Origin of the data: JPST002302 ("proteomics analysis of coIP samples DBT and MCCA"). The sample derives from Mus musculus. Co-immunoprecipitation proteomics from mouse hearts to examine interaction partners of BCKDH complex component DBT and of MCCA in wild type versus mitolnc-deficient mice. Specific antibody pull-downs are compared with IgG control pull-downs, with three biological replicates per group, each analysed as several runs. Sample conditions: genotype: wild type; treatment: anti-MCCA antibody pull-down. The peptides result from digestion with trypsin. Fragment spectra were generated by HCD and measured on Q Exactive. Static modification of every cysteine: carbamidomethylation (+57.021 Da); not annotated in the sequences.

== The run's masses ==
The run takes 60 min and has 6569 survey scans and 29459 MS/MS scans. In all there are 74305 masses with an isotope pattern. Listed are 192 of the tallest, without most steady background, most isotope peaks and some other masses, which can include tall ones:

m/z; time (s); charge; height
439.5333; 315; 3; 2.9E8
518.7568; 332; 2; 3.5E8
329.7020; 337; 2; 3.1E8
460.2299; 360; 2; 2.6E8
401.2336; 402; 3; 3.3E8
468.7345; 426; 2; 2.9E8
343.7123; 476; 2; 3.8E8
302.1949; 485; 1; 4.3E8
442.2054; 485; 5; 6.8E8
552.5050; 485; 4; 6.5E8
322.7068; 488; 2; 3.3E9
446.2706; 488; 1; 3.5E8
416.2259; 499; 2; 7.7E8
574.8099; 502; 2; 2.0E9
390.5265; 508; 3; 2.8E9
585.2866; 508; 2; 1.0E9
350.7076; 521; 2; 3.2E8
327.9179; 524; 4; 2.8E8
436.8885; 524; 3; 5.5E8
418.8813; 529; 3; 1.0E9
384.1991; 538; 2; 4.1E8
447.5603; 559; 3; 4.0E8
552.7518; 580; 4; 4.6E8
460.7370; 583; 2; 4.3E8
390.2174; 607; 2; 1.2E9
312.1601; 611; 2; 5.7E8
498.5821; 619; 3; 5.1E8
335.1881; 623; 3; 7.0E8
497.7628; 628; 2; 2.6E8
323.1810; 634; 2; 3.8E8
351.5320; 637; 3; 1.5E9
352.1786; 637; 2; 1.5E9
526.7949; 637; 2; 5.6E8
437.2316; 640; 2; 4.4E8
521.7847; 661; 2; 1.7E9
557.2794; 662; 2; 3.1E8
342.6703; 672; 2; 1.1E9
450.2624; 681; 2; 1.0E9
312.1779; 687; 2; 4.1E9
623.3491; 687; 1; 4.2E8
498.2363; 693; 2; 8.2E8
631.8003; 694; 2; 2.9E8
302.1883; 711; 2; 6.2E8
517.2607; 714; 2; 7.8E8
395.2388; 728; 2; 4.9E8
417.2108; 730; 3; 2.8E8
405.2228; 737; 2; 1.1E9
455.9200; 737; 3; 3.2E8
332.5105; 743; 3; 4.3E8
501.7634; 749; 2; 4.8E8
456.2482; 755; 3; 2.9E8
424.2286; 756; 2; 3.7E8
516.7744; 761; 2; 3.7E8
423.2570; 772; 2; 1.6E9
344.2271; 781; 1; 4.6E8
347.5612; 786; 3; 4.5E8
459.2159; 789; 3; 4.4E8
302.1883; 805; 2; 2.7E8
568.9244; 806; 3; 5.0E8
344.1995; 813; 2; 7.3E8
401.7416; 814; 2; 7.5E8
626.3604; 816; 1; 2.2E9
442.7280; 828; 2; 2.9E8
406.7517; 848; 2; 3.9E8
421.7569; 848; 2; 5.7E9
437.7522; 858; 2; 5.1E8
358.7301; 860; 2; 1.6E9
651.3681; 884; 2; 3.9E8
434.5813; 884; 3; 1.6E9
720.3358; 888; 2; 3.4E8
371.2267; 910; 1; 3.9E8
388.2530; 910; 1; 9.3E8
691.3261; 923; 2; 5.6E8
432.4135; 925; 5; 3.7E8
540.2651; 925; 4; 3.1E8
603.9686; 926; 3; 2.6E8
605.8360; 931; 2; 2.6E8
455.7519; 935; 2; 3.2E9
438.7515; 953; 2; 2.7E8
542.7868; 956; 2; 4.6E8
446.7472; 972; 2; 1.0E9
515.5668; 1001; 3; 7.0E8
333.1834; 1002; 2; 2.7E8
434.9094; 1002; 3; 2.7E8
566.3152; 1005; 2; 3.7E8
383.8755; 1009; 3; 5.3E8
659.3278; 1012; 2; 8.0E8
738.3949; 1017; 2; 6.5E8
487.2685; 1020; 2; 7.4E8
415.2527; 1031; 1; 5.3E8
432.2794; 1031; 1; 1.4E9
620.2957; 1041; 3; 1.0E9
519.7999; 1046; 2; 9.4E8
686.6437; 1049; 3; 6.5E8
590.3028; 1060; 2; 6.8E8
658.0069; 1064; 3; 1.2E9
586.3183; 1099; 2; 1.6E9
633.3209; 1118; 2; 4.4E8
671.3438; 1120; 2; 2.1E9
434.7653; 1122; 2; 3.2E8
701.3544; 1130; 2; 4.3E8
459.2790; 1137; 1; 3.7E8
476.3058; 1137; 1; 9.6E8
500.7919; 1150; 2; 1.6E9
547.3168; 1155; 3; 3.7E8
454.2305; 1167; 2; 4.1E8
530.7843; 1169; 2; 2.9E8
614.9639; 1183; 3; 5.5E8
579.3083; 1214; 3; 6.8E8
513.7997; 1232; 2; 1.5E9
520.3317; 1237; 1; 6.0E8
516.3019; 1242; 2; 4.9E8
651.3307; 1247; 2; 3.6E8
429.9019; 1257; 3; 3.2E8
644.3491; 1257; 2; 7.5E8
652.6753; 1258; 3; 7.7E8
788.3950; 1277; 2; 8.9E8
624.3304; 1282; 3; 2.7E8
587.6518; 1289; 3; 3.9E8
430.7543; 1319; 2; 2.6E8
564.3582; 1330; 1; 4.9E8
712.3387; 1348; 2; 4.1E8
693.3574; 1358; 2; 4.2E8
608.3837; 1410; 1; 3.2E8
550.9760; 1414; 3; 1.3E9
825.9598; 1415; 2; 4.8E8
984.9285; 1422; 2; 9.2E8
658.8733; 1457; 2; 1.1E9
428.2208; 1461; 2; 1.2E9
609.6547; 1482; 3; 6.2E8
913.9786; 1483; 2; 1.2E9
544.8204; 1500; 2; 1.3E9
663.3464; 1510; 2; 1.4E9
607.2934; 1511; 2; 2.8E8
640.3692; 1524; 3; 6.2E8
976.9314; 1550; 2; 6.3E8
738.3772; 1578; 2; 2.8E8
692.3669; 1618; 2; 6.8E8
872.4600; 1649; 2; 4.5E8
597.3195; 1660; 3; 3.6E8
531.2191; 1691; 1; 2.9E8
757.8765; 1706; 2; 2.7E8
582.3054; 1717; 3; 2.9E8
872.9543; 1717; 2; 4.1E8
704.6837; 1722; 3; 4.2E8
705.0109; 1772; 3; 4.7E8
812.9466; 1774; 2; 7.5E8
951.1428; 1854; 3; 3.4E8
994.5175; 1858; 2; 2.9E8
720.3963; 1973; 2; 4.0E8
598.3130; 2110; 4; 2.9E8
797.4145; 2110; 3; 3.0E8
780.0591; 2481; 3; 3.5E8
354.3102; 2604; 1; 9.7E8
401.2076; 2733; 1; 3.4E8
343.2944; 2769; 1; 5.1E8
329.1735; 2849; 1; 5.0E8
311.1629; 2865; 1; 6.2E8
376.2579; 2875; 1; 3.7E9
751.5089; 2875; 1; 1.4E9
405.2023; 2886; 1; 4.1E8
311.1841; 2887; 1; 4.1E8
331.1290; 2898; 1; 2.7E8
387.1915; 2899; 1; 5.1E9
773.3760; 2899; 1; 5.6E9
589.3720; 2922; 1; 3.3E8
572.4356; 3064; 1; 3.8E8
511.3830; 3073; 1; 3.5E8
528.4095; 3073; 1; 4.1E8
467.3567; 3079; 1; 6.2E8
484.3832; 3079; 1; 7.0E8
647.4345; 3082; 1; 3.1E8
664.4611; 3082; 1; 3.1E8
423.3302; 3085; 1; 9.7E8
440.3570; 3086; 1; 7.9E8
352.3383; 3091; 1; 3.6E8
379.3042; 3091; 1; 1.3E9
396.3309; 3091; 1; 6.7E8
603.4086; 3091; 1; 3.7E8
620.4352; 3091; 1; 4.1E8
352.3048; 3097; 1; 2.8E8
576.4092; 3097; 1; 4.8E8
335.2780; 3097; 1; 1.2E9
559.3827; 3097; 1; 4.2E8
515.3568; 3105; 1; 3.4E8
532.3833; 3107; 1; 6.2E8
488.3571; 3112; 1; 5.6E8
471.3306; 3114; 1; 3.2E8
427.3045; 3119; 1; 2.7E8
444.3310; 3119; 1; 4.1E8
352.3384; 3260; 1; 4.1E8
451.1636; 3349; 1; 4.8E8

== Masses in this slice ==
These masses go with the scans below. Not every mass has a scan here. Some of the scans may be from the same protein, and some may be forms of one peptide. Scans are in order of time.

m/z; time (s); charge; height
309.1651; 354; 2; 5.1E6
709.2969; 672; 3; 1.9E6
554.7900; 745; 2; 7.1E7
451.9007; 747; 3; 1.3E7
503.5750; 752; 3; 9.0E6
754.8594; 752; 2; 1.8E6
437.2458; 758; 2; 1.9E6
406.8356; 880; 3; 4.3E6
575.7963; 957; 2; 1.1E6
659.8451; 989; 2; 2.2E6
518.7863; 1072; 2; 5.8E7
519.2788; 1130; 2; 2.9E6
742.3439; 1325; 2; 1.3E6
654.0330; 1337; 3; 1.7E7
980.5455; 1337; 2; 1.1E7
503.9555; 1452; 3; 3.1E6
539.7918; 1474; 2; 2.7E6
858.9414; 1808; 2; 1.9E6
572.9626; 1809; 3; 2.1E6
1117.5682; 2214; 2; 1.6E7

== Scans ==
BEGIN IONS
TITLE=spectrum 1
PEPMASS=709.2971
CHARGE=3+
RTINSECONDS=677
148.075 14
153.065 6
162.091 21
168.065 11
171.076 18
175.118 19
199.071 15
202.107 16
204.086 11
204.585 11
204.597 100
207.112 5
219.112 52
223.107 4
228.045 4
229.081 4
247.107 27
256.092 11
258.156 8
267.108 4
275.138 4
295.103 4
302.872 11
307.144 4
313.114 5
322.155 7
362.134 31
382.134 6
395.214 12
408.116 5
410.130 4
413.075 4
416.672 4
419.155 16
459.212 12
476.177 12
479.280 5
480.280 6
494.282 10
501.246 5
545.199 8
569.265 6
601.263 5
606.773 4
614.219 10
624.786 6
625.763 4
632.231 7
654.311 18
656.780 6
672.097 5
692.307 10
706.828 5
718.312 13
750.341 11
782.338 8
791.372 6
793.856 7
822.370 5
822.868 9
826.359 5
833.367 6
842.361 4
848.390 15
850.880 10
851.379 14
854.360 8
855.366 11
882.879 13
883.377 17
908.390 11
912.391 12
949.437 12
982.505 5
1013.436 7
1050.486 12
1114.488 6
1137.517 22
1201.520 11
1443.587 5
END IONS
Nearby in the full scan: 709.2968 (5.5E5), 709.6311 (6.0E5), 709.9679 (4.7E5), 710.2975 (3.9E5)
Labelled peaks:
175.118: y1+
322.155: y2+
459.212: y3+
718.312: y5+
855.366: y6+
912.391: y7+
1013.436: y8+
1114.488: y9+
1201.520: y10+
601.263: y10++
782.338: y13++
854.360: y15++
882.879: y16++
247.107: b2+
362.134: b3+
419.155: b4+
476.177: b5+
258.156: y2-CH4SO+
153.065: y2-NH3++
395.214: y3-CH4SO+
494.282: y4-CH4SO+
654.311: y5-CH4SO+
791.372: y6-CH4SO+
848.390: y7-CH4SO+
949.437: y8-CH4SO+
1050.486: y9-CH4SO+
1137.517: y10-CH4SO+
569.265: y10-CH4SO++
656.780: y11-NH3++
750.341: y13-CH4SO++
822.370: y15-CH4SO++
850.880: y16-CH4SO++
545.199: b6-H2O+
632.231: b7-H2O+
162.091: a1+
219.112: a2+
822.868: y15-CH4SO++ iso1
851.379: y16-CH4SO++ iso1
883.377: y16++ iso1
Interpretation: (+26)-YGDGGSSFQSTTGHCVHM(ox)R (high)
From: Heterogeneous nuclear ribonucleoprotein H2 (Hnrnph2, P70333)

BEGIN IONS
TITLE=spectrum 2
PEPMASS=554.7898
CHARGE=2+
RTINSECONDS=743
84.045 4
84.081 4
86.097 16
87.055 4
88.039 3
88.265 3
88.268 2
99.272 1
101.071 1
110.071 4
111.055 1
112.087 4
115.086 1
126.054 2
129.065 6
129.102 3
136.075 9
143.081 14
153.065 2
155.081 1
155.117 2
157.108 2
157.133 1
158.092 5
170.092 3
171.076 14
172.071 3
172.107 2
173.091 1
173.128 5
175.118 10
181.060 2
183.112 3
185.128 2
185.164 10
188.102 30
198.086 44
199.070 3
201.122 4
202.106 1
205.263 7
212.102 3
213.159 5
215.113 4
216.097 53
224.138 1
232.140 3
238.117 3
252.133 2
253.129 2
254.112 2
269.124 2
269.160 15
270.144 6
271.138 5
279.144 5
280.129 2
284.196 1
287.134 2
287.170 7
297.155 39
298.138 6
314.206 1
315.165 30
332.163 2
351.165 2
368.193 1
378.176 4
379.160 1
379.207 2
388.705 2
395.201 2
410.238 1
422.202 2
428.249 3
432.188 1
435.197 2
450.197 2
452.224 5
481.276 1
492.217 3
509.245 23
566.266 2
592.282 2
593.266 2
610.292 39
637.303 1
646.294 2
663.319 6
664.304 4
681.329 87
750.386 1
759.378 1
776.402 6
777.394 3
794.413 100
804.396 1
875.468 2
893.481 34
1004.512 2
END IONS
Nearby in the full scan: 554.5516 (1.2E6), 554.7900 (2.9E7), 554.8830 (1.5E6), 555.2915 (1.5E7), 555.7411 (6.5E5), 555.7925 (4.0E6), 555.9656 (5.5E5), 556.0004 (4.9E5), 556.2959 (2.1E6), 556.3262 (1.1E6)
Labelled peaks:
175.118: y1+
232.140: y2+
395.201: y3+
452.224: y4+
509.245: y5+
610.292: y6+
681.329: y7+
794.413: y8+
893.481: y9+
216.097: b2+
315.165: b3+
428.249: b4+
157.108: y1-H2O+
158.092: y1-NH3+
215.113: y2-NH3+
378.176: y3-NH3+
435.197: y4-NH3+
492.217: y5-NH3+
592.282: y6-H2O+
593.266: y6-NH3+
663.319: y7-H2O+
664.304: y7-NH3+
332.163: y7-H2O++
776.402: y8-H2O+
777.394: y8-NH3+
388.705: y8-H2O++
875.468: y9-H2O+
198.086: b2-H2O+
199.070: b2-NH3+
297.155: b3-H2O+
298.138: b3-NH3+
410.238: b4-H2O+
481.276: b5-H2O+
87.055: a1+
188.102: a2+
287.170: a3+
155.081: int. AT-H2O
157.133: int. IA-CO
173.091: int. AT
173.128: int. TV-CO
183.112: int. TV-H2O
185.128: int. IA
185.164: int. VI-CO
201.122: int. TV
213.159: int. VI
284.196: int. VIA
287.134: int. ATGG
314.206: int. TVI
379.160: int. TGGY
86.097: immonium L/I
112.087: immonium R-NH3
136.075: immonium Y
Interpretation: NTVIATGGYGR (very high)
From: Succinate dehydrogenase [ubiquinone] flavoprotein subunit, mitochondrial (Sdha, Q8K2B3)

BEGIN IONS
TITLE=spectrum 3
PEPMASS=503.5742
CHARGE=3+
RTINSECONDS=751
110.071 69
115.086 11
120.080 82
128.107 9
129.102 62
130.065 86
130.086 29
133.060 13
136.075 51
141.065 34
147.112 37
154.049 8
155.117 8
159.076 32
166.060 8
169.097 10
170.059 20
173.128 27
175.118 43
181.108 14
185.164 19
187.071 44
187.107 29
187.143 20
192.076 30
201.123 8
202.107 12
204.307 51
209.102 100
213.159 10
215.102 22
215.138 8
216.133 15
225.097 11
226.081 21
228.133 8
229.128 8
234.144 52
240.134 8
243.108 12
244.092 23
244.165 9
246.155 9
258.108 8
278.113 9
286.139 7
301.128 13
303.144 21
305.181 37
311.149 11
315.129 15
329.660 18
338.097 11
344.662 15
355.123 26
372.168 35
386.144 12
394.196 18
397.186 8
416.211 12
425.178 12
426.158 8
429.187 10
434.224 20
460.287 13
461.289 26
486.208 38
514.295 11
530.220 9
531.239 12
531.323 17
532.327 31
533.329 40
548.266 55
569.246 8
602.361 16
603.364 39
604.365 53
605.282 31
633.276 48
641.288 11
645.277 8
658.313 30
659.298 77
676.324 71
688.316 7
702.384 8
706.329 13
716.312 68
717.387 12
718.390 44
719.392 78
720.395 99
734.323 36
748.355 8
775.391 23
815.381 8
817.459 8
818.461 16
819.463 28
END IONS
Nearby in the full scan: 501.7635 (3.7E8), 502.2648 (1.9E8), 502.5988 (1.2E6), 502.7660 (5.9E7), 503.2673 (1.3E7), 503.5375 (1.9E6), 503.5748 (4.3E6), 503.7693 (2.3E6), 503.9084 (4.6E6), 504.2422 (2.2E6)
Labelled peaks:
147.112: y1+
234.144: y2+
305.181: y3+
434.224: y4+
548.266: y5+
676.324: y6+
775.391: y7+
209.102: b2+
372.168: b3+
429.187: b4+
486.208: b5+
633.276: b6+
734.323: b7+
129.102: y1-H2O+
130.086: y1-NH3+
216.133: y2-H2O+
416.211: y4-H2O+
531.239: y5-NH3+
658.313: y6-H2O+
659.298: y6-NH3+
329.660: y6-H2O++
716.312: b7-H2O+
815.381: b8-H2O+
181.108: a2+
605.282: a6+
706.329: a7+
141.065: int. AS-H2O
159.076: int. AS
173.128: int. TV-CO
201.123: int. TV
226.081: int. NE-H2O
228.133: int. VQ
243.108: int. QN
244.092: int. NE
278.113: int. YGG
301.128: int. HY
315.129: int. NEA
425.178: int. YGGF
110.071: immonium H
120.080: immonium F
136.075: immonium Y
Interpretation: AHYGGFTVQNEASK (very high)
From: Fibrinogen beta chain (Fgb, Q8K0E8)

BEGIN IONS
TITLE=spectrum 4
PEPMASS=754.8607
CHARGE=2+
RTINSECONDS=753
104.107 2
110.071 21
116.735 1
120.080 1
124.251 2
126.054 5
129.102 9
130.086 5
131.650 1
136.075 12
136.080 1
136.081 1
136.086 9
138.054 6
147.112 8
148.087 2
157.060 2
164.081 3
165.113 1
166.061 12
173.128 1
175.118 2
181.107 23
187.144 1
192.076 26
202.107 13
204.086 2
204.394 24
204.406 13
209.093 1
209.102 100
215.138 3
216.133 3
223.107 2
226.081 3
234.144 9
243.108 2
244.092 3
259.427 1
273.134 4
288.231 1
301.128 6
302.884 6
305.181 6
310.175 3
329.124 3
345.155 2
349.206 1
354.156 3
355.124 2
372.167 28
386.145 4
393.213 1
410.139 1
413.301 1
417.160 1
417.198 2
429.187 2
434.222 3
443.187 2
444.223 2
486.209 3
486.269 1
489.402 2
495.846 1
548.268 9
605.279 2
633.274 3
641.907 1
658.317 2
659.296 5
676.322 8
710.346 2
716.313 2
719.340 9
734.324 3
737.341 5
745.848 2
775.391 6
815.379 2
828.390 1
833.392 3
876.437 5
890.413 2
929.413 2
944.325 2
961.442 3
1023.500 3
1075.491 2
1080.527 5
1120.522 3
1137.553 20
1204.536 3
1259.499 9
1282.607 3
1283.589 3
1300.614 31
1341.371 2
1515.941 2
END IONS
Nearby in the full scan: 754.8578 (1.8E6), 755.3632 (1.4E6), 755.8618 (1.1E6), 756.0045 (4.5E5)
Same neutral mass as scan 3, in a different charge state and at about the same time. The peaks in common include scan 3's b7+, y1+, y2+, y3+, y4+, y5+, y6+ and y7+.
Labelled peaks:
147.112: y1+
234.144: y2+
305.181: y3+
434.222: y4+
548.268: y5+
676.322: y6+
775.391: y7+
876.437: y8+
1023.500: y9+
1080.527: y10+
1137.553: y11+
1300.614: y12+
719.340: y13++
209.102: b2+
372.167: b3+
429.187: b4+
486.209: b5+
633.274: b6+
734.324: b7+
833.392: b8+
417.198: b8++
961.442: b9+
1075.491: b10+
1204.536: b11+
129.102: y1-H2O+
130.086: y1-NH3+
216.133: y2-H2O+
658.317: y6-H2O+
659.296: y6-NH3+
1120.522: y11-NH3+
1282.607: y12-H2O+
1283.589: y12-NH3+
354.156: b3-H2O+
716.313: b7-H2O+
815.379: b8-H2O+
181.107: a2+
605.279: a6+
745.848: precursor-H2O++
226.081: int. NE-H2O
243.108: int. QN
244.092: int. NE
273.134: int. HY-CO
301.128: int. HY
443.187: int. QNEA
110.071: immonium H
120.080: immonium F
136.075: immonium Y
Interpretation: AHYGGFTVQNEASK (very high)
From: Fibrinogen beta chain (Fgb, Q8K0E8)

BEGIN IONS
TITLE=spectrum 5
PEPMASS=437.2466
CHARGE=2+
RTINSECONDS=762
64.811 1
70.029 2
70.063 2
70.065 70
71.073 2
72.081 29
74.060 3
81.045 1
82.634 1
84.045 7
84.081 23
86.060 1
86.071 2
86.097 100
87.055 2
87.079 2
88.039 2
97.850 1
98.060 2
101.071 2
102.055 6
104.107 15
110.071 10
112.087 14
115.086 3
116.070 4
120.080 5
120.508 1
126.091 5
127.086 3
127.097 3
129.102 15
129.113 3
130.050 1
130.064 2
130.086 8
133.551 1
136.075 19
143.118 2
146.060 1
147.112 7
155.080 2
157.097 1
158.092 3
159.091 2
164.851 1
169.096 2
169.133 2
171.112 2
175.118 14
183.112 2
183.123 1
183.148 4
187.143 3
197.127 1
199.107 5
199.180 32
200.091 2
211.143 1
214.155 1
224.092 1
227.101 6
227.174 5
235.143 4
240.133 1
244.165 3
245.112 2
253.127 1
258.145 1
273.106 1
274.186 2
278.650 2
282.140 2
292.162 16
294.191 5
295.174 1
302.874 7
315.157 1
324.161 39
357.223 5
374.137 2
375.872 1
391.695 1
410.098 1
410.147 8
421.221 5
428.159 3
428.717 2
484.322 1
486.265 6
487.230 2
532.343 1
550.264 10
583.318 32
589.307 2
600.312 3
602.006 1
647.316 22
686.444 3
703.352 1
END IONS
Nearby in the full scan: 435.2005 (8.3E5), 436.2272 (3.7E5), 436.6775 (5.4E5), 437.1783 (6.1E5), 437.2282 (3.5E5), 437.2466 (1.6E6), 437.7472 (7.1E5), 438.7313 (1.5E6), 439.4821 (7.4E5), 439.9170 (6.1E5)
Labelled peaks:
175.118: y1+
274.186: y2+
421.221: y3+
550.264: y4+
647.316: y5+
324.161: y5++
227.174: b2+
158.092: y1-NH3+
357.223: y3-CH4SO+
486.265: y4-CH4SO+
583.318: y5-CH4SO+
292.162: y5-CH4SO++
315.157: y5-H2O++
199.180: a2+
183.148: int. LP-CO
199.107: int. PE-CO
211.143: int. LP
227.101: int. PE
374.137: int. PEM(ox)
70.065: immonium P
72.081: immonium V
84.045: immonium E-H2O
86.097: immonium L/I
102.055: immonium E
112.087: immonium R-NH3
129.113: immonium R
Interpretation: LLPEM(ox)VR (high)
From: GDP-fucose protein O-fucosyltransferase 2 (Pofut2, Q8VHI3)

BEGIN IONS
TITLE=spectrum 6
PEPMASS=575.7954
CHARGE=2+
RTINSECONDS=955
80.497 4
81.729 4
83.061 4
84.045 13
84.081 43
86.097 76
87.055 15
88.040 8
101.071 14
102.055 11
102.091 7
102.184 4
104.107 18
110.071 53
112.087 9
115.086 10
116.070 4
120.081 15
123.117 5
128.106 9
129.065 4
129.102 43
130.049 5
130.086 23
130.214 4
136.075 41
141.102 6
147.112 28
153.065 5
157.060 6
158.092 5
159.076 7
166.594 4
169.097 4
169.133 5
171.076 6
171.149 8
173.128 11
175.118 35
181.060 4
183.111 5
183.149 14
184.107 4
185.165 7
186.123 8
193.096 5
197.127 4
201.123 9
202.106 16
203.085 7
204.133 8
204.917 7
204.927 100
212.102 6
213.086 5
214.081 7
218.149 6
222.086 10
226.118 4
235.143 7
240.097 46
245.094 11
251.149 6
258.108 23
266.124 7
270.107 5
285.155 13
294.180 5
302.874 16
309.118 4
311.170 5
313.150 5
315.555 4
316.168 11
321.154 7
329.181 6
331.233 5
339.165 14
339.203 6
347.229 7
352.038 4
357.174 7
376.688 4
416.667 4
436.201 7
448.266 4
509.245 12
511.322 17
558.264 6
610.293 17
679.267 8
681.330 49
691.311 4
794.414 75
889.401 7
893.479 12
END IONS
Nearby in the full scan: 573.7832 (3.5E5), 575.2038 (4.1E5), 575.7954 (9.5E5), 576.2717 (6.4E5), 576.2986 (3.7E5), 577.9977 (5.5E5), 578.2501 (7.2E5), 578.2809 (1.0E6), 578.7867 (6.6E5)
Relative to scan 2, this peptide measures about 42.01 Da heavier. The peaks in common include scan 2's y1+, y5+, y6+, y7+, y8+ and y9+. Moved by the same mass: scan 2's b2+ to 258.108, b3+ to 357.174.
Labelled peaks:
175.118: y1+
509.245: y5+
610.293: y6+
681.330: y7+
794.414: y8+
893.479: y9+
157.060: b1+
258.108: b2+
357.174: b3+
158.092: y1-NH3+
240.097: b2-H2O+
339.165: b3-H2O+
129.065: a1+
329.181: a3+
86.097: immonium L/I
87.055: immonium N
112.087: immonium R-NH3
136.075: immonium Y
Interpretation: (ac)-NTVIATGGYGR (high)
From: Succinate dehydrogenase [ubiquinone] flavoprotein subunit, mitochondrial (Sdha, Q8K2B3)

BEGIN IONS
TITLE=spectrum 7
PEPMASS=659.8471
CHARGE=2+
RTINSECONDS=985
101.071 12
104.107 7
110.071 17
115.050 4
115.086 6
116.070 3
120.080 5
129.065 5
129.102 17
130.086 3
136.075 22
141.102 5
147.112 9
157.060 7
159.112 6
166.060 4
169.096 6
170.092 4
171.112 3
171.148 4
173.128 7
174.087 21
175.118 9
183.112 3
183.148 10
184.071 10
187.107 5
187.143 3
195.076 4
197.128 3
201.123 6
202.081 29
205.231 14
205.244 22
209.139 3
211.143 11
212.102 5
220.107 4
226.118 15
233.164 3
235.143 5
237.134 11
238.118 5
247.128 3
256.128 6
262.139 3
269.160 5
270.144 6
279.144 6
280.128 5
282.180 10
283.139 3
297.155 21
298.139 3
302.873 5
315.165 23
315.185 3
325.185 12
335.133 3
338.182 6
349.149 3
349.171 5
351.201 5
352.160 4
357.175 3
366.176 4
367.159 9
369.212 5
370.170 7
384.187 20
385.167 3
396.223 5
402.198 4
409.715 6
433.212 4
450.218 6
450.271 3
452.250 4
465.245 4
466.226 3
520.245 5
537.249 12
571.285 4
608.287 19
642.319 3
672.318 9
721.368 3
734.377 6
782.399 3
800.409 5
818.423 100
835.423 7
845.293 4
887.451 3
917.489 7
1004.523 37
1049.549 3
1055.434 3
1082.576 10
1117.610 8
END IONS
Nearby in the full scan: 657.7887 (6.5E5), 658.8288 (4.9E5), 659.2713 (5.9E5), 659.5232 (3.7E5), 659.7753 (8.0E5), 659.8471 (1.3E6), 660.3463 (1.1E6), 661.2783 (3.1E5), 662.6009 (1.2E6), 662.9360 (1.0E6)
Labelled peaks:
147.112: y1+
262.139: y2+
349.171: y3+
450.218: y4+
537.249: y5+
608.287: y6+
721.368: y7+
818.423: y8+
409.715: y8++
917.489: y9+
1004.523: y10+
1117.610: y11+
202.081: b2+
315.165: b3+
402.198: b4+
129.102: y1-H2O+
130.086: y1-NH3+
800.409: y8-H2O+
184.071: b2-H2O+
297.155: b3-H2O+
298.139: b3-NH3+
384.187: b4-H2O+
385.167: b4-NH3+
174.087: a2+
159.112: int. SV-CO
169.096: int. SV-H2O
173.128: int. SI-CO
183.112: int. SI-H2O
183.148: int. PI-CO
187.107: int. SV
197.128: int. VP
201.123: int. SI
211.143: int. PI
282.180: int. PIA
369.212: int. PIAS
Interpretation: NSISVPIASTSDK (very high)
From: Perilipin-1 (Plin1, Q8CGN5)

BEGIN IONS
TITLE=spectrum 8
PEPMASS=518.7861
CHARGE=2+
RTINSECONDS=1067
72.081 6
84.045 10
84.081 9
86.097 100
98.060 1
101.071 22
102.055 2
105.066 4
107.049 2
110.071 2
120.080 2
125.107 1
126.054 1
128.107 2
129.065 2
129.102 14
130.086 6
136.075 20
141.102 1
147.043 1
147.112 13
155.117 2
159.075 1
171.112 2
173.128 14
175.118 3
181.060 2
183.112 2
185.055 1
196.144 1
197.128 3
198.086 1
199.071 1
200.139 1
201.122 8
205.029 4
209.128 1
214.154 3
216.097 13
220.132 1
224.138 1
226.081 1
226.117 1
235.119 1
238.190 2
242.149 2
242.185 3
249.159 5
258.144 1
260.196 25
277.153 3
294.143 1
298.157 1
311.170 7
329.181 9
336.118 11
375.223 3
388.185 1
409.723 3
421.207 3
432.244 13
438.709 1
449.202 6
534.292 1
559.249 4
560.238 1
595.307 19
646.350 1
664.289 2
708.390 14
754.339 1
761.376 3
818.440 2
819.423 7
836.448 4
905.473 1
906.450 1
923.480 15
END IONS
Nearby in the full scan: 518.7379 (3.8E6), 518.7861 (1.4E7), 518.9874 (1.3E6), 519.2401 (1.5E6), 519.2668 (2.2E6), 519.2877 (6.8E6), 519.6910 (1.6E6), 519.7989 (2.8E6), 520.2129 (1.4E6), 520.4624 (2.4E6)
Labelled peaks:
147.112: y1+
260.196: y2+
375.223: y3+
432.244: y4+
595.307: y5+
298.157: y5++
708.390: y6+
836.448: y7+
923.480: y8+
201.122: b2+
329.181: b3+
129.102: y1-H2O+
130.086: y1-NH3+
242.185: y2-H2O+
818.440: y7-H2O+
819.423: y7-NH3+
409.723: y7-H2O++
905.473: y8-H2O+
906.450: y8-NH3+
183.112: b2-H2O+
311.170: b3-H2O+
173.128: a2+
198.086: int. SQ-H2O
214.154: int. QL-CO
216.097: int. SQ
242.149: int. QL
249.159: int. LY-CO
277.153: int. LY
336.118: int. YGD
449.202: int. LYGD
84.045: immonium Q-NH3
84.081: immonium K-NH3
86.097: immonium L/I
101.071: immonium Q
136.075: immonium Y
Interpretation: ISQLYGDLK (very high)
From: Succinate dehydrogenase [ubiquinone] flavoprotein subunit, mitochondrial (Sdha, Q8K2B3)

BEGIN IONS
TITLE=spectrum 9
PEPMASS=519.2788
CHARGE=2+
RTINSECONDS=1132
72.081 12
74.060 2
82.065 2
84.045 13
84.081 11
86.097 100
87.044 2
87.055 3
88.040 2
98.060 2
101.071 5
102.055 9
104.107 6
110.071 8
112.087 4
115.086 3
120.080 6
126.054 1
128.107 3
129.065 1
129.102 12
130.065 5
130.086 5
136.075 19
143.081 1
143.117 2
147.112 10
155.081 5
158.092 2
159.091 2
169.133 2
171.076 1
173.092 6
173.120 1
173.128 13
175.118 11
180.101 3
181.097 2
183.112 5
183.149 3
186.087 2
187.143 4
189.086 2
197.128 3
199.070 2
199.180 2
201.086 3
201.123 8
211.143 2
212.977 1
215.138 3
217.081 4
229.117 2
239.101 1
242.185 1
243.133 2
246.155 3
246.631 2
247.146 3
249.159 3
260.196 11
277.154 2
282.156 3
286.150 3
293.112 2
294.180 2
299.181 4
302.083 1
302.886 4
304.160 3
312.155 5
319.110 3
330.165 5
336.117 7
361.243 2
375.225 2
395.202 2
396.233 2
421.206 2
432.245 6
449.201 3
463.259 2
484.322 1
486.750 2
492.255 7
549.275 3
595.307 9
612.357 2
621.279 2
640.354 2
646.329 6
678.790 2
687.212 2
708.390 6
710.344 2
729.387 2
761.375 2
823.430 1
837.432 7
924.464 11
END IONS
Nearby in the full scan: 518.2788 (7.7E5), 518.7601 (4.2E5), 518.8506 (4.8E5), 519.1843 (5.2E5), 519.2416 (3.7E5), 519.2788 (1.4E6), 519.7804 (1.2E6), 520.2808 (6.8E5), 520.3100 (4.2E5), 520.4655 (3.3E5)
Compared with scan 8, the neutral mass is about 0.99 Da heavier. The peaks in common include scan 8's b2+, y1+, y2+, y3+, y4+, y5+ and y6+. Shifted by that mass: scan 8's b3+ to 330.165, y7+ to 837.432, y8+ to 924.464.
Labelled peaks:
147.112: y1+
260.196: y2+
375.225: y3+
432.245: y4+
595.307: y5+
708.390: y6+
837.432: y7+
924.464: y8+
201.123: b2+
330.165: b3+
129.102: y1-H2O+
130.086: y1-NH3+
242.185: y2-H2O+
183.112: b2-H2O+
312.155: b3-H2O+
173.128: a2+
189.086: int. SQ(deam)-CO
199.070: int. SQ(deam)-H2O
215.138: int. Q(deam)L-CO
217.081: int. SQ(deam)
229.117: int. DL
243.133: int. Q(deam)L
249.159: int. LY-CO
277.154: int. LY
336.117: int. YGD
449.201: int. LYGD
84.081: immonium K-NH3
86.097: immonium L/I
88.040: immonium D
136.075: immonium Y
Interpretation: ISQ(deam)LYGDLK (very high)
From: Succinate dehydrogenase [ubiquinone] flavoprotein subunit, mitochondrial (Sdha, Q8K2B3)

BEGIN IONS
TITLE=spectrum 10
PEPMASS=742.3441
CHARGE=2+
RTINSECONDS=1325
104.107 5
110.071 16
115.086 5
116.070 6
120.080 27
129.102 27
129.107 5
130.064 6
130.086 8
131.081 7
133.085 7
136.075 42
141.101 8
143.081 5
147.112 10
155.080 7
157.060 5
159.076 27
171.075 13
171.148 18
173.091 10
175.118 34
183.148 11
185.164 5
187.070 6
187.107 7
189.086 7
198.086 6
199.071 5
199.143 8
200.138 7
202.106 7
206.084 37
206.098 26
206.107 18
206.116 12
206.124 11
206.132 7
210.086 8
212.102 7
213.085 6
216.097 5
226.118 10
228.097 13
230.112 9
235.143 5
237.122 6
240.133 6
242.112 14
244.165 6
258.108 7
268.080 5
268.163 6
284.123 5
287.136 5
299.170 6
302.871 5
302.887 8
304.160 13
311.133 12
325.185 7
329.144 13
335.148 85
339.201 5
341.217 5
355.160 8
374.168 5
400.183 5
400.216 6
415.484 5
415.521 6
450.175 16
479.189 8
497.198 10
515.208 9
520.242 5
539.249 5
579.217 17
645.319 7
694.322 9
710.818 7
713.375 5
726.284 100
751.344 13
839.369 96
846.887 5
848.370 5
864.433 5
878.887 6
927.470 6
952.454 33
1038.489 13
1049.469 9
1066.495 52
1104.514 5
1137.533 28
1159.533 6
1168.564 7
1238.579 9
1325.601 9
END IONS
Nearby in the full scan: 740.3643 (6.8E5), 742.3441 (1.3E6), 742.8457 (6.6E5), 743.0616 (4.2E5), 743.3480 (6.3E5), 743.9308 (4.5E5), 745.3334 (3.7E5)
Labelled peaks:
175.118: y1+
335.148: y2+
450.175: y3+
579.217: y4+
726.284: y5+
839.369: y6+
952.454: y7+
1066.495: y8+
1137.533: y9+
1238.579: y10+
1325.601: y11+
159.076: b2+
645.319: b7+
1049.469: y8-NH3+
228.097: b3-H2O+
329.144: b4-H2O+
400.183: b5-H2O+
515.208: b6-NH3+
131.081: a2+
155.080: int. TA-H2O
171.075: int. ST-H2O
173.091: int. TA
189.086: int. ST
287.136: int. TAN
299.170: int. ANL
341.217: int. NLI
374.168: int. STAN
400.216: int. TANL
120.080: immonium F
Interpretation: ASSTANLIFEDCR (very high)
From: Short-chain specific acyl-CoA dehydrogenase, mitochondrial (Acads, Q07417)

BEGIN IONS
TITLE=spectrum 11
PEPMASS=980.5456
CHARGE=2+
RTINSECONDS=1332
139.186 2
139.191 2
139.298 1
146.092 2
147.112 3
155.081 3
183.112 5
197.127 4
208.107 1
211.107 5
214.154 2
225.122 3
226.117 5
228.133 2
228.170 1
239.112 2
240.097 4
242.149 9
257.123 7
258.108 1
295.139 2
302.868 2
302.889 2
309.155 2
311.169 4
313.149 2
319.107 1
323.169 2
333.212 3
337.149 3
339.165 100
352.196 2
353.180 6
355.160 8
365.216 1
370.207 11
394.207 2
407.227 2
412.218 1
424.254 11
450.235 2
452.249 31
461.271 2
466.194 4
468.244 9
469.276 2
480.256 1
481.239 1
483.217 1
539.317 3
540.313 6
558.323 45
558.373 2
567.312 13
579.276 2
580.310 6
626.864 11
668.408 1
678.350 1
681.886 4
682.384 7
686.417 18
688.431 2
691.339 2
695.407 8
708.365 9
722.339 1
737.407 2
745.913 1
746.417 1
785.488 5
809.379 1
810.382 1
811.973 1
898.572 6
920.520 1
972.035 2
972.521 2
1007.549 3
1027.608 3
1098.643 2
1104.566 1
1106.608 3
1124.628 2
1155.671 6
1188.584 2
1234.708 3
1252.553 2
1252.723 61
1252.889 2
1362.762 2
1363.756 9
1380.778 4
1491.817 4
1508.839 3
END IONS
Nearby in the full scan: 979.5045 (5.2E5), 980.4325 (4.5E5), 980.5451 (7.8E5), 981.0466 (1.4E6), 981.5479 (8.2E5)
Labelled peaks:
147.112: y1+
333.212: y3+
461.271: y5+
558.323: y6+
686.417: y7+
785.488: y8+
898.572: y9+
1027.608: y10+
1098.643: y11+
1155.671: y12+
1252.723: y13+
626.864: y13++
1380.778: y14+
1508.839: y15+
211.107: b2+
339.165: b3+
452.249: b4+
580.310: b5+
708.365: b6+
228.170: y2-H2O+
540.313: y6-H2O+
668.408: y7-H2O+
1234.708: y13-H2O+
1362.762: y14-H2O+
1363.756: y14-NH3+
681.886: y14-H2O++
682.384: y14-NH3++
1491.817: y15-NH3+
745.913: y15-H2O++
746.417: y15-NH3++
691.339: b6-NH3+
183.112: a2+
311.169: a3+
424.254: a4+
972.035: precursor-NH3++
155.081: int. PG
214.154: int. QL-CO
226.117: int. QP
228.133: int. VQ
240.097: int. GAE-H2O
242.149: int. QL
257.123: int. QQ
258.108: int. GAE
313.149: int. PGAS
355.160: int. PGAE
370.207: int. QLQ
412.218: int. PGASV
468.244: int. PGAEL
469.276: int. VQLQ
567.312: int. PGAELV
Interpretation: (pyro)-QVQLQQPGAELVKPGASVK (very high)
From: Ig heavy chain V region 1-72 (Ighv1-72, P06328) (or a close relative)

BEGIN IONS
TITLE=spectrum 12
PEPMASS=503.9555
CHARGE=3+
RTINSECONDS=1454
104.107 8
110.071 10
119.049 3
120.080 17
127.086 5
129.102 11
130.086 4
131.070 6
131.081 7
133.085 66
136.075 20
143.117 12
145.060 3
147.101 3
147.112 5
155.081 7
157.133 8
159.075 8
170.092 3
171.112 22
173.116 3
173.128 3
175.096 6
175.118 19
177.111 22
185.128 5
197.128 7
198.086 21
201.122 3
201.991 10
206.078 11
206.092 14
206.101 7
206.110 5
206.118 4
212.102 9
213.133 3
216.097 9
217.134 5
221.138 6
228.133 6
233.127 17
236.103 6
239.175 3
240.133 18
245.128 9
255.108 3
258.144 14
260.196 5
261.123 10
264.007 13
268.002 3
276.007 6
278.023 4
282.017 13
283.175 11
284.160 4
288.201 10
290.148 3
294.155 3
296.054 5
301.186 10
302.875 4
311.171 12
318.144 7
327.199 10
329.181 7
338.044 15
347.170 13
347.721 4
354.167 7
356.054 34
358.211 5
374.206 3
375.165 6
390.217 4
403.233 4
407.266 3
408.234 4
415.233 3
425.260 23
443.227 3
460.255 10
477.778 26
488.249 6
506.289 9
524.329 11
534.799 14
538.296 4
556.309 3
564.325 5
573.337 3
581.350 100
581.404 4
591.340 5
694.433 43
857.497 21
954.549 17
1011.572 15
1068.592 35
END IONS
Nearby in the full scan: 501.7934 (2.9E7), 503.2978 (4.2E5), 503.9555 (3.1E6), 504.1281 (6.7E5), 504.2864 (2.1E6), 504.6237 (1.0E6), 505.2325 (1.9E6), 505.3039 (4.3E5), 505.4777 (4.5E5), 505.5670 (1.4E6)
Labelled peaks:
175.118: y1+
288.201: y2+
425.260: y3+
213.133: y3++
524.329: y4+
581.350: y5+
694.433: y6+
347.721: y6++
857.497: y7+
954.549: y8+
477.778: y8++
1011.572: y9+
506.289: y9++
1068.592: y10+
534.799: y10++
591.340: y11++
171.112: b2+
258.144: b3+
329.181: b4+
556.309: b7+
408.234: y3-NH3+
564.325: y5-NH3+
240.133: b3-H2O+
311.171: b4-H2O+
538.296: b7-H2O+
143.117: a2+
301.186: a4+
127.086: int. GP-CO
131.081: int. SA-CO
145.060: int. GS
155.081: int. GP
157.133: int. AL-CO
159.075: int. SA
185.128: int. AL
198.086: int. GSA-H2O
212.102: int. GGP
216.097: int. GSA
228.133: int. LGG
233.127: int. PY-CO
261.123: int. PY
294.155: int. GVH
318.144: int. GPY
374.206: int. PYL
375.165: int. GGPY
110.071: immonium H
136.075: immonium Y
Interpretation: LGSALGGPYLGVHLR (very high)
From: GDP-fucose protein O-fucosyltransferase 2 (Pofut2, Q8VHI3)

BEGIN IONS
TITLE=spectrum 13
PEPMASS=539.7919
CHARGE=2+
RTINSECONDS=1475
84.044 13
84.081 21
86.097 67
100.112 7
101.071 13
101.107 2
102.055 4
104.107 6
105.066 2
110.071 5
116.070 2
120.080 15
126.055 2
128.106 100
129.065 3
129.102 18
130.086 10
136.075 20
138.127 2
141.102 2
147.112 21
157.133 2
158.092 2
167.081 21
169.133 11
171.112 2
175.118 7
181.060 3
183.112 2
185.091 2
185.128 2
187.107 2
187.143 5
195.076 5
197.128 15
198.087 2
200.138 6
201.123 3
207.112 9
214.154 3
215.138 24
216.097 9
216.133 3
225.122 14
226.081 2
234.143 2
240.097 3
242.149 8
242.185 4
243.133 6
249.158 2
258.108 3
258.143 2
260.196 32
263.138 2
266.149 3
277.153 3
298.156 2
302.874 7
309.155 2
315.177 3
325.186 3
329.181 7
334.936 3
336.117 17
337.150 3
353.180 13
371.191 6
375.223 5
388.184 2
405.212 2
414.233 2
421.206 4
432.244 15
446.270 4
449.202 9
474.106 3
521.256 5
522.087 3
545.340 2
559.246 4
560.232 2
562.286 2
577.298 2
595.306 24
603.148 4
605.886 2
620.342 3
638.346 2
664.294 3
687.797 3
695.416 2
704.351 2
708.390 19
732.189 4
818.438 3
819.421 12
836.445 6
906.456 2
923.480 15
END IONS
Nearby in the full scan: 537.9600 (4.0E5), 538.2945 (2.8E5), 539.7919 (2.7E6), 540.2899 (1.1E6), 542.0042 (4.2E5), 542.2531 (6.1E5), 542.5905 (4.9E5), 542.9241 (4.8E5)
Relative to scan 8, the neutral mass is about 42.01 Da heavier. Recurring here: scan 8's y2+, y3+, y4+, y5+, y5++, y6+, y7+ and y8+. Moved by the same mass: that scan's b2+ to 243.133, b3+ to 371.191.
Labelled peaks:
147.112: y1+
260.196: y2+
375.223: y3+
432.244: y4+
595.306: y5+
298.156: y5++
708.390: y6+
836.445: y7+
923.480: y8+
243.133: b2+
371.191: b3+
704.351: b6+
129.102: y1-H2O+
130.086: y1-NH3+
242.185: y2-H2O+
414.233: y4-H2O+
577.298: y5-H2O+
818.438: y7-H2O+
819.421: y7-NH3+
906.456: y8-NH3+
225.122: b2-H2O+
353.180: b3-H2O+
128.106: a1+
215.138: a2+
198.087: int. SQ-H2O
214.154: int. QL-CO
216.097: int. SQ
242.149: int. QL
249.158: int. LY-CO
277.153: int. LY
329.181: int. SQL
336.117: int. YGD
405.212: int. QLY
449.202: int. LYGD
84.044: immonium Q-NH3
84.081: immonium K-NH3
86.097: immonium L/I
101.071: immonium Q
101.107: immonium K
136.075: immonium Y
Interpretation: (ac)-ISQLYGDLK (high)
From: Succinate dehydrogenase [ubiquinone] flavoprotein subunit, mitochondrial (Sdha, Q8K2B3)

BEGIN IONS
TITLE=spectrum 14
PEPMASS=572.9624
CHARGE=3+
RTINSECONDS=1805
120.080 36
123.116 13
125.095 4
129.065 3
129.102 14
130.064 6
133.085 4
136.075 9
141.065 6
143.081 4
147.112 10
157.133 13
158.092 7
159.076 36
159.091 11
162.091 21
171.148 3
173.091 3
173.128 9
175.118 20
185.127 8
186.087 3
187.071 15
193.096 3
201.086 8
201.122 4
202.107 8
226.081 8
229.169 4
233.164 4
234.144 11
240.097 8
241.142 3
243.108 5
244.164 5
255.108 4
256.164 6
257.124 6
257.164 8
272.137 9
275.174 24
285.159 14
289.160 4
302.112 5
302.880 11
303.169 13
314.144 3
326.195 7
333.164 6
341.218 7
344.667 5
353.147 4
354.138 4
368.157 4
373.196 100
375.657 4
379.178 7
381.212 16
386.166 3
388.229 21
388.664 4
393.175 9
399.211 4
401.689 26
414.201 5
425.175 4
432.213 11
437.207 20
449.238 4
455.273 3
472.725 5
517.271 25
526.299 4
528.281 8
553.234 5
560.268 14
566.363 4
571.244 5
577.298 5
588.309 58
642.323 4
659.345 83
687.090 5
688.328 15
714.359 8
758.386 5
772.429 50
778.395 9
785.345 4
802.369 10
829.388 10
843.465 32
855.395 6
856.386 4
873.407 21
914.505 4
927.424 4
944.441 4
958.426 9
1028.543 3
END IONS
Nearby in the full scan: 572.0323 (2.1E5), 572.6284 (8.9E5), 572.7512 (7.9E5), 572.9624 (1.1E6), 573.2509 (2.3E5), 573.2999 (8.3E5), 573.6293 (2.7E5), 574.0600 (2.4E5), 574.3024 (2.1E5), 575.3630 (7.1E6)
Labelled peaks: -
Interpretation: no reliable match

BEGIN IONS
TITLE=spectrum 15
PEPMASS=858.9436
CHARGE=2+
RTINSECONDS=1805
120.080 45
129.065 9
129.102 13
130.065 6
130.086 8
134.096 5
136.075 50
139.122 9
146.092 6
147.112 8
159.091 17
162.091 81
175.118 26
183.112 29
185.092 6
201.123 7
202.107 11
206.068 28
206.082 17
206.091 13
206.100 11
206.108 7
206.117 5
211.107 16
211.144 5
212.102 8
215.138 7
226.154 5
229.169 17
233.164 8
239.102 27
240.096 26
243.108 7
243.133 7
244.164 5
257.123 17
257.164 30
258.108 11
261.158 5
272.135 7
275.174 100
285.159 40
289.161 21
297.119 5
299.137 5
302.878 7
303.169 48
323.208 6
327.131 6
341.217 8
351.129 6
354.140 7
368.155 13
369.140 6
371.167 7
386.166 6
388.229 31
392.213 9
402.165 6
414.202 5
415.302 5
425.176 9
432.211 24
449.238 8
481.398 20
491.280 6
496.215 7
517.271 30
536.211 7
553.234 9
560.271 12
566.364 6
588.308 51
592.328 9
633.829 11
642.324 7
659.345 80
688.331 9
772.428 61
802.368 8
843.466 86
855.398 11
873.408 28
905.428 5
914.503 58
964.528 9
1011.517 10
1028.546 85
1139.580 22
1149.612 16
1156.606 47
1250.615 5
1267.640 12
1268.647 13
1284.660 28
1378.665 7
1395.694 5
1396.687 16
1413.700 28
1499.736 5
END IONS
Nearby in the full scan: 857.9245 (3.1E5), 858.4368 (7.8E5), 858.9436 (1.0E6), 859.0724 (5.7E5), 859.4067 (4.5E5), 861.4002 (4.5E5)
Labelled peaks: -
Interpretation: not identified

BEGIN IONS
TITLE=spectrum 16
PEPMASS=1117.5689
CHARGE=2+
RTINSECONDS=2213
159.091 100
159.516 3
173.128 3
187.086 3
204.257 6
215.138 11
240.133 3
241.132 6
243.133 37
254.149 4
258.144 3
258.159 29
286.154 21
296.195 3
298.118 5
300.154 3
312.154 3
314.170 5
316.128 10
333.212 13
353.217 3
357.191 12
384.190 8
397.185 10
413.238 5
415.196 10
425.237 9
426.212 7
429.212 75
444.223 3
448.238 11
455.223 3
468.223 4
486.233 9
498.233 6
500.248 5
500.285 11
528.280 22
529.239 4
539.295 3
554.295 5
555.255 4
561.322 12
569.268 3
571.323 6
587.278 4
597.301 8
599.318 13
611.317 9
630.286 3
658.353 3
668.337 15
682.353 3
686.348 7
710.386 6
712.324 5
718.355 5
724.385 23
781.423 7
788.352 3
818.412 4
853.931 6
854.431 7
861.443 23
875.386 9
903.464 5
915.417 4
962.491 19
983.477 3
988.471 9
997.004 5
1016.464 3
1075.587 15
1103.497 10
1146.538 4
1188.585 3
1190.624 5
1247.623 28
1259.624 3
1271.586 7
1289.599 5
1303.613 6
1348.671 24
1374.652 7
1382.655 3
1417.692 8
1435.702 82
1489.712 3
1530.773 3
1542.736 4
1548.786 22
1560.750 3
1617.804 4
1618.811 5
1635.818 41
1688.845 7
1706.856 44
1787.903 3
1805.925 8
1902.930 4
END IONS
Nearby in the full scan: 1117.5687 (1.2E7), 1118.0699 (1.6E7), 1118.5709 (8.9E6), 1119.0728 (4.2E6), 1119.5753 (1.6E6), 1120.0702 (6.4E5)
Labelled peaks: -
Interpretation: unidentified

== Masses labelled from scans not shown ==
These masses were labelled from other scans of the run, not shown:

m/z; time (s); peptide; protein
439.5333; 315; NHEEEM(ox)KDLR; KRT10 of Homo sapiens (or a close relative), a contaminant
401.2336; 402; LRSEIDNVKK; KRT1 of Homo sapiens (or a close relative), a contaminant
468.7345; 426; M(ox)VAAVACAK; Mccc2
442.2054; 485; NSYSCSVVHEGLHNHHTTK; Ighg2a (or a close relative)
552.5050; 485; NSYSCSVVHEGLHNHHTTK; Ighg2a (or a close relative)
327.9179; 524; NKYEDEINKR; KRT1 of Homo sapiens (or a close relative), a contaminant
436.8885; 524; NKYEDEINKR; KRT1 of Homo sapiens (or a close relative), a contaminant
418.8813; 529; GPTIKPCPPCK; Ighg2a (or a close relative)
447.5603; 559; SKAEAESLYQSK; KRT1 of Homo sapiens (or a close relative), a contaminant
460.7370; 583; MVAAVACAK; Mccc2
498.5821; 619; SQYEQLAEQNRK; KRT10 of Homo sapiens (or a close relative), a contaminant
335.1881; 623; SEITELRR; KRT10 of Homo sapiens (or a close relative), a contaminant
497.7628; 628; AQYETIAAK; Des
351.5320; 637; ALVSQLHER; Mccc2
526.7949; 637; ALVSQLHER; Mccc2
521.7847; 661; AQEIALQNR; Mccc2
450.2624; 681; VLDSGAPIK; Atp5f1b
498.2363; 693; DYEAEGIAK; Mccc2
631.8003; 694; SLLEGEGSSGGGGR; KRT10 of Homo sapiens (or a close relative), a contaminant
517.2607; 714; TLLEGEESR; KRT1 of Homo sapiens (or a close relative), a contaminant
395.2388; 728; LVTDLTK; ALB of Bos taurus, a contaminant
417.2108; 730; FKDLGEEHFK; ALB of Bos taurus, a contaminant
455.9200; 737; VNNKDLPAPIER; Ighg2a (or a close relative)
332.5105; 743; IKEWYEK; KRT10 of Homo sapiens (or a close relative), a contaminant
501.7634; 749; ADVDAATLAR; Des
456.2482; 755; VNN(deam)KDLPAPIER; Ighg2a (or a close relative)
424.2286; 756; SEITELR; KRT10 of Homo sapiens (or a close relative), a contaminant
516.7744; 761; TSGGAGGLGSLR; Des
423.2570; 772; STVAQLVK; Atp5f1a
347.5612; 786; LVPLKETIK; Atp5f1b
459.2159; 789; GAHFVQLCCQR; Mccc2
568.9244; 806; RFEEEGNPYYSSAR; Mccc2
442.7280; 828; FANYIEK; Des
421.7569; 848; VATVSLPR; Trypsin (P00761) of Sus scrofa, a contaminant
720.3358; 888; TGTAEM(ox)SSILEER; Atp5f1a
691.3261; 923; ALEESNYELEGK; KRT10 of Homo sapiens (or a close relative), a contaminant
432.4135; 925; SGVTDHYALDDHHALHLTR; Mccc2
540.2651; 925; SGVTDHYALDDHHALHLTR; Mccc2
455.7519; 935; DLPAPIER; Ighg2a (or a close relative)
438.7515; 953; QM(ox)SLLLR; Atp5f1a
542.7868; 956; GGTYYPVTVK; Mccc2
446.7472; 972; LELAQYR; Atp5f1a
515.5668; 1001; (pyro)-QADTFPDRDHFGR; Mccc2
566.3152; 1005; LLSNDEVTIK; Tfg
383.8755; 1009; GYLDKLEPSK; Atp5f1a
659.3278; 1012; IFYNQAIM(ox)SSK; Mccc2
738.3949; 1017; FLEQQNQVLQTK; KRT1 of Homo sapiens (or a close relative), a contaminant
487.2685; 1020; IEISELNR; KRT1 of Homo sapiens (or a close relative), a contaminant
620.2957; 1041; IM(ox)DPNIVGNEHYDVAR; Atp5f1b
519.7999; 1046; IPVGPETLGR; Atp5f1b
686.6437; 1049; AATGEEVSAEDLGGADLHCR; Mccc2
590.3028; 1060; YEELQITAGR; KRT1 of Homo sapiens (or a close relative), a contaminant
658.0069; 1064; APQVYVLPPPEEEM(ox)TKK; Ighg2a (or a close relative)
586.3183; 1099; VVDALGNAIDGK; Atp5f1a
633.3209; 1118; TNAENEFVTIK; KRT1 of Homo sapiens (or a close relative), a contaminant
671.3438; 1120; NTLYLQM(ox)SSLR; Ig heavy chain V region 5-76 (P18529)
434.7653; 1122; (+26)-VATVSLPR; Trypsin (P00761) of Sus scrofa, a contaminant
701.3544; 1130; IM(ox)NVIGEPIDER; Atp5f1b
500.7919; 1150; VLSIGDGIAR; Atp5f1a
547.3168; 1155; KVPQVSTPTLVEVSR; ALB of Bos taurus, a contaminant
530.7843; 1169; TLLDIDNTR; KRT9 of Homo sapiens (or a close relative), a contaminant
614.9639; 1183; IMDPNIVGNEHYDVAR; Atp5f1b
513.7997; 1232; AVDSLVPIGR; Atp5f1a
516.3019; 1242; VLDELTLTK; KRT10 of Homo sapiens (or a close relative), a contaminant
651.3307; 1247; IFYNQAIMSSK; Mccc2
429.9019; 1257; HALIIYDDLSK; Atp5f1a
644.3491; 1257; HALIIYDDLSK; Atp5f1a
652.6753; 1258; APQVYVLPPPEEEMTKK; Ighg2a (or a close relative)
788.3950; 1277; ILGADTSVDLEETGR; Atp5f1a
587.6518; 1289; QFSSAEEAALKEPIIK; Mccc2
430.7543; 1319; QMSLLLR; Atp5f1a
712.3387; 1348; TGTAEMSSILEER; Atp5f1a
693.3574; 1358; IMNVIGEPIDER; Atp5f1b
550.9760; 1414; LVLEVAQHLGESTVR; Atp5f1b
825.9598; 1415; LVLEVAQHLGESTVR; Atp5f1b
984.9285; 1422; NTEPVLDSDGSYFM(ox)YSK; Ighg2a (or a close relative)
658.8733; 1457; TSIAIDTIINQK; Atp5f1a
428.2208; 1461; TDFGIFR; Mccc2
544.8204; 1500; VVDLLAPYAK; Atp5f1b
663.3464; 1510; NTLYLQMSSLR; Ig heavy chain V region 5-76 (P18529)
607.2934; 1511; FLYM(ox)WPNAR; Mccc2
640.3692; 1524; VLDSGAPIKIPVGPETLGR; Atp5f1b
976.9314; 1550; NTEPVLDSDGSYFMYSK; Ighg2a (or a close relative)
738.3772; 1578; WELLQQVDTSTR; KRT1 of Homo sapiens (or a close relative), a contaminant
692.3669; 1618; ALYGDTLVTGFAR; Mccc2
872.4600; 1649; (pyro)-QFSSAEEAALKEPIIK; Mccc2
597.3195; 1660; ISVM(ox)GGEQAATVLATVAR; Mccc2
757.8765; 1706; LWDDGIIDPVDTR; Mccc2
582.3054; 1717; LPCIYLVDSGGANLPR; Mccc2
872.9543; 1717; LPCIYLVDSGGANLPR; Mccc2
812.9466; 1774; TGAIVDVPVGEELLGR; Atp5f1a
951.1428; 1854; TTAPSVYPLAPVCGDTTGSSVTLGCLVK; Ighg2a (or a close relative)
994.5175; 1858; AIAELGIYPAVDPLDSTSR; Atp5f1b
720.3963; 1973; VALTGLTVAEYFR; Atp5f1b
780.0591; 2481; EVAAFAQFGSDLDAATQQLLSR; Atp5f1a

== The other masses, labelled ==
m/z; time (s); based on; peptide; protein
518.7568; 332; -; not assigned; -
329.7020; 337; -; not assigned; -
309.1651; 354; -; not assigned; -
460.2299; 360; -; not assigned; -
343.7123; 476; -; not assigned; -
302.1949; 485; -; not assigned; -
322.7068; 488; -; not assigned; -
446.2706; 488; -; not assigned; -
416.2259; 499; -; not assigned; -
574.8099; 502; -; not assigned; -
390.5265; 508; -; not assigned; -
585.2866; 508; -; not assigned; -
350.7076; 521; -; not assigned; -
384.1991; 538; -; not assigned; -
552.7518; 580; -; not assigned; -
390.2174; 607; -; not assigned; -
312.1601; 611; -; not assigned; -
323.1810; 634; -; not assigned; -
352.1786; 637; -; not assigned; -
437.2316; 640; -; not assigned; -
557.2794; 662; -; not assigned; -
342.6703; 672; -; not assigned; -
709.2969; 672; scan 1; (+26)-YGDGGSSFQSTTGHCVHM(ox)R; Hnrnph2
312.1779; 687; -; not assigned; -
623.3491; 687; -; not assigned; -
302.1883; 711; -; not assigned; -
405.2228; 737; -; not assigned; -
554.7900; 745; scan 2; NTVIATGGYGR; Sdha
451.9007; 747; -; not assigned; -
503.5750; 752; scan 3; AHYGGFTVQNEASK; Fgb
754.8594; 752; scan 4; AHYGGFTVQNEASK; Fgb
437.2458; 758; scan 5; LLPEM(ox)VR; Pofut2
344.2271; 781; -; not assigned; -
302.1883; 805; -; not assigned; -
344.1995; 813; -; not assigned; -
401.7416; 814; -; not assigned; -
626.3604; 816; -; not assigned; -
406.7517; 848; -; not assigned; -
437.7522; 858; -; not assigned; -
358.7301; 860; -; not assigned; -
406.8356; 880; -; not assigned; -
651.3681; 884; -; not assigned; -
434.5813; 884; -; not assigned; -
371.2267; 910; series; likely a PEG-type polymer or detergent, in a series 44.026 Da apart in neutral mass; -
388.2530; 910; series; likely a PEG-type polymer or detergent, in a series 44.026 Da apart in neutral mass; -
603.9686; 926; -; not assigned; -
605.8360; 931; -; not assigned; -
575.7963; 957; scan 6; (ac)-NTVIATGGYGR; Sdha
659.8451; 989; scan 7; NSISVPIASTSDK; Plin1
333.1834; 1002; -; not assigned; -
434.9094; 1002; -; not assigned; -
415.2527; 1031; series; likely a PEG-type polymer or detergent, in a series 44.026 Da apart in neutral mass; -
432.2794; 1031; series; likely a PEG-type polymer or detergent, in a series 44.026 Da apart in neutral mass; -
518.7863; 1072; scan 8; ISQLYGDLK; Sdha
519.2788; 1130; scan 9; ISQ(deam)LYGDLK; Sdha
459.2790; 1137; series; likely a PEG-type polymer or detergent, in a series 44.026 Da apart in neutral mass; -
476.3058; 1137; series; likely a PEG-type polymer or detergent, in a series 44.026 Da apart in neutral mass; -
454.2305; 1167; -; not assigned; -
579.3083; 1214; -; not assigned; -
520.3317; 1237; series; likely a PEG-type polymer or detergent, in a series 44.026 Da apart in neutral mass; -
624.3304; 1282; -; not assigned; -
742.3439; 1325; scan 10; ASSTANLIFEDCR; Acads
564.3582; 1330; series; likely a PEG-type polymer or detergent, in a series 44.026 Da apart in neutral mass; -
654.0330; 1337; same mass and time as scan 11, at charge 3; (pyro)-QVQLQQPGAELVKPGASVK; Ighv1-72 (or a close relative)
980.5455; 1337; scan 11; (pyro)-QVQLQQPGAELVKPGASVK; Ighv1-72 (or a close relative)
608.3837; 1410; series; likely a PEG-type polymer or detergent, in a series 44.026 Da apart in neutral mass; -
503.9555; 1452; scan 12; LGSALGGPYLGVHLR; Pofut2
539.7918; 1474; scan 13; (ac)-ISQLYGDLK; Sdha
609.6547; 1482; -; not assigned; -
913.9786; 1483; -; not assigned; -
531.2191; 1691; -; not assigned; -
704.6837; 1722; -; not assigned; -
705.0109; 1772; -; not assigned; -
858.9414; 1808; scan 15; not assigned; -
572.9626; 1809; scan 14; not assigned; -
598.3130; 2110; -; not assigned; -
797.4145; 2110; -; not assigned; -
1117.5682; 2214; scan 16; not assigned; -
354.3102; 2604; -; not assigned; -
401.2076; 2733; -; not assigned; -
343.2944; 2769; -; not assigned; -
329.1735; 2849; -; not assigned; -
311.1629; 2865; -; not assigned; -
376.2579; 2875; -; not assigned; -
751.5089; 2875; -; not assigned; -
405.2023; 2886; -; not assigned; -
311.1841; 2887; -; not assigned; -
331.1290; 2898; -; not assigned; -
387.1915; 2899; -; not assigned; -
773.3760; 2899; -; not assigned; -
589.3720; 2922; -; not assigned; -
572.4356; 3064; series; likely a PEG-type polymer or detergent, in a series 44.026 Da apart in neutral mass; -
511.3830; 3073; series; likely a PEG-type polymer or detergent, in a series 44.026 Da apart in neutral mass; -
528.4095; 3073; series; likely a PEG-type polymer or detergent, in a series 44.026 Da apart in neutral mass; -
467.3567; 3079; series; likely a PEG-type polymer or detergent, in a series 44.026 Da apart in neutral mass; -
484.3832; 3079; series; likely a PEG-type polymer or detergent, in a series 44.026 Da apart in neutral mass; -
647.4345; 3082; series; likely a PEG-type polymer or detergent, in a series 44.026 Da apart in neutral mass; -
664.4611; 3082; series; likely a PEG-type polymer or detergent, in a series 44.026 Da apart in neutral mass; -
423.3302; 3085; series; likely a PEG-type polymer or detergent, in a series 44.026 Da apart in neutral mass; -
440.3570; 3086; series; likely a PEG-type polymer or detergent, in a series 44.026 Da apart in neutral mass; -
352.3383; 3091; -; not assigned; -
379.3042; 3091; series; likely a PEG-type polymer or detergent, in a series 44.026 Da apart in neutral mass; -
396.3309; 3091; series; likely a PEG-type polymer or detergent, in a series 44.026 Da apart in neutral mass; -
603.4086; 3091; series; likely a PEG-type polymer or detergent, in a series 44.026 Da apart in neutral mass; -
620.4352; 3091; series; likely a PEG-type polymer or detergent, in a series 44.026 Da apart in neutral mass; -
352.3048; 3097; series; likely a PEG-type polymer or detergent, in a series 44.026 Da apart in neutral mass; -
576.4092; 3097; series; likely a PEG-type polymer or detergent, in a series 44.026 Da apart in neutral mass; -
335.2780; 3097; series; likely a PEG-type polymer or detergent, in a series 44.026 Da apart in neutral mass; -
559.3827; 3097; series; likely a PEG-type polymer or detergent, in a series 44.026 Da apart in neutral mass; -
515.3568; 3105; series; likely a PEG-type polymer or detergent, in a series 44.026 Da apart in neutral mass; -
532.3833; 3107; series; likely a PEG-type polymer or detergent, in a series 44.026 Da apart in neutral mass; -
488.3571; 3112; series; likely a PEG-type polymer or detergent, in a series 44.026 Da apart in neutral mass; -
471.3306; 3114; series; likely a PEG-type polymer or detergent, in a series 44.026 Da apart in neutral mass; -
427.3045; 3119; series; likely a PEG-type polymer or detergent, in a series 44.026 Da apart in neutral mass; -
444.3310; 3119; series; likely a PEG-type polymer or detergent, in a series 44.026 Da apart in neutral mass; -
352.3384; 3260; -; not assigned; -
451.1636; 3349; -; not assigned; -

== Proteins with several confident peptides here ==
- Scans 2, 6, 8, 9 and 13: 2 peptides of Succinate dehydrogenase [ubiquinone] flavoprotein subunit, mitochondrial (Sdha, Q8K2B3). These scans cover residues 251-261 and 539-547 of its 664 residues.
- Scans 5 and 12: 2 peptides of GDP-fucose protein O-fucosyltransferase 2 (Pofut2, Q8VHI3). These scans cover residues 280-294 and 345-351 of its 429 residues.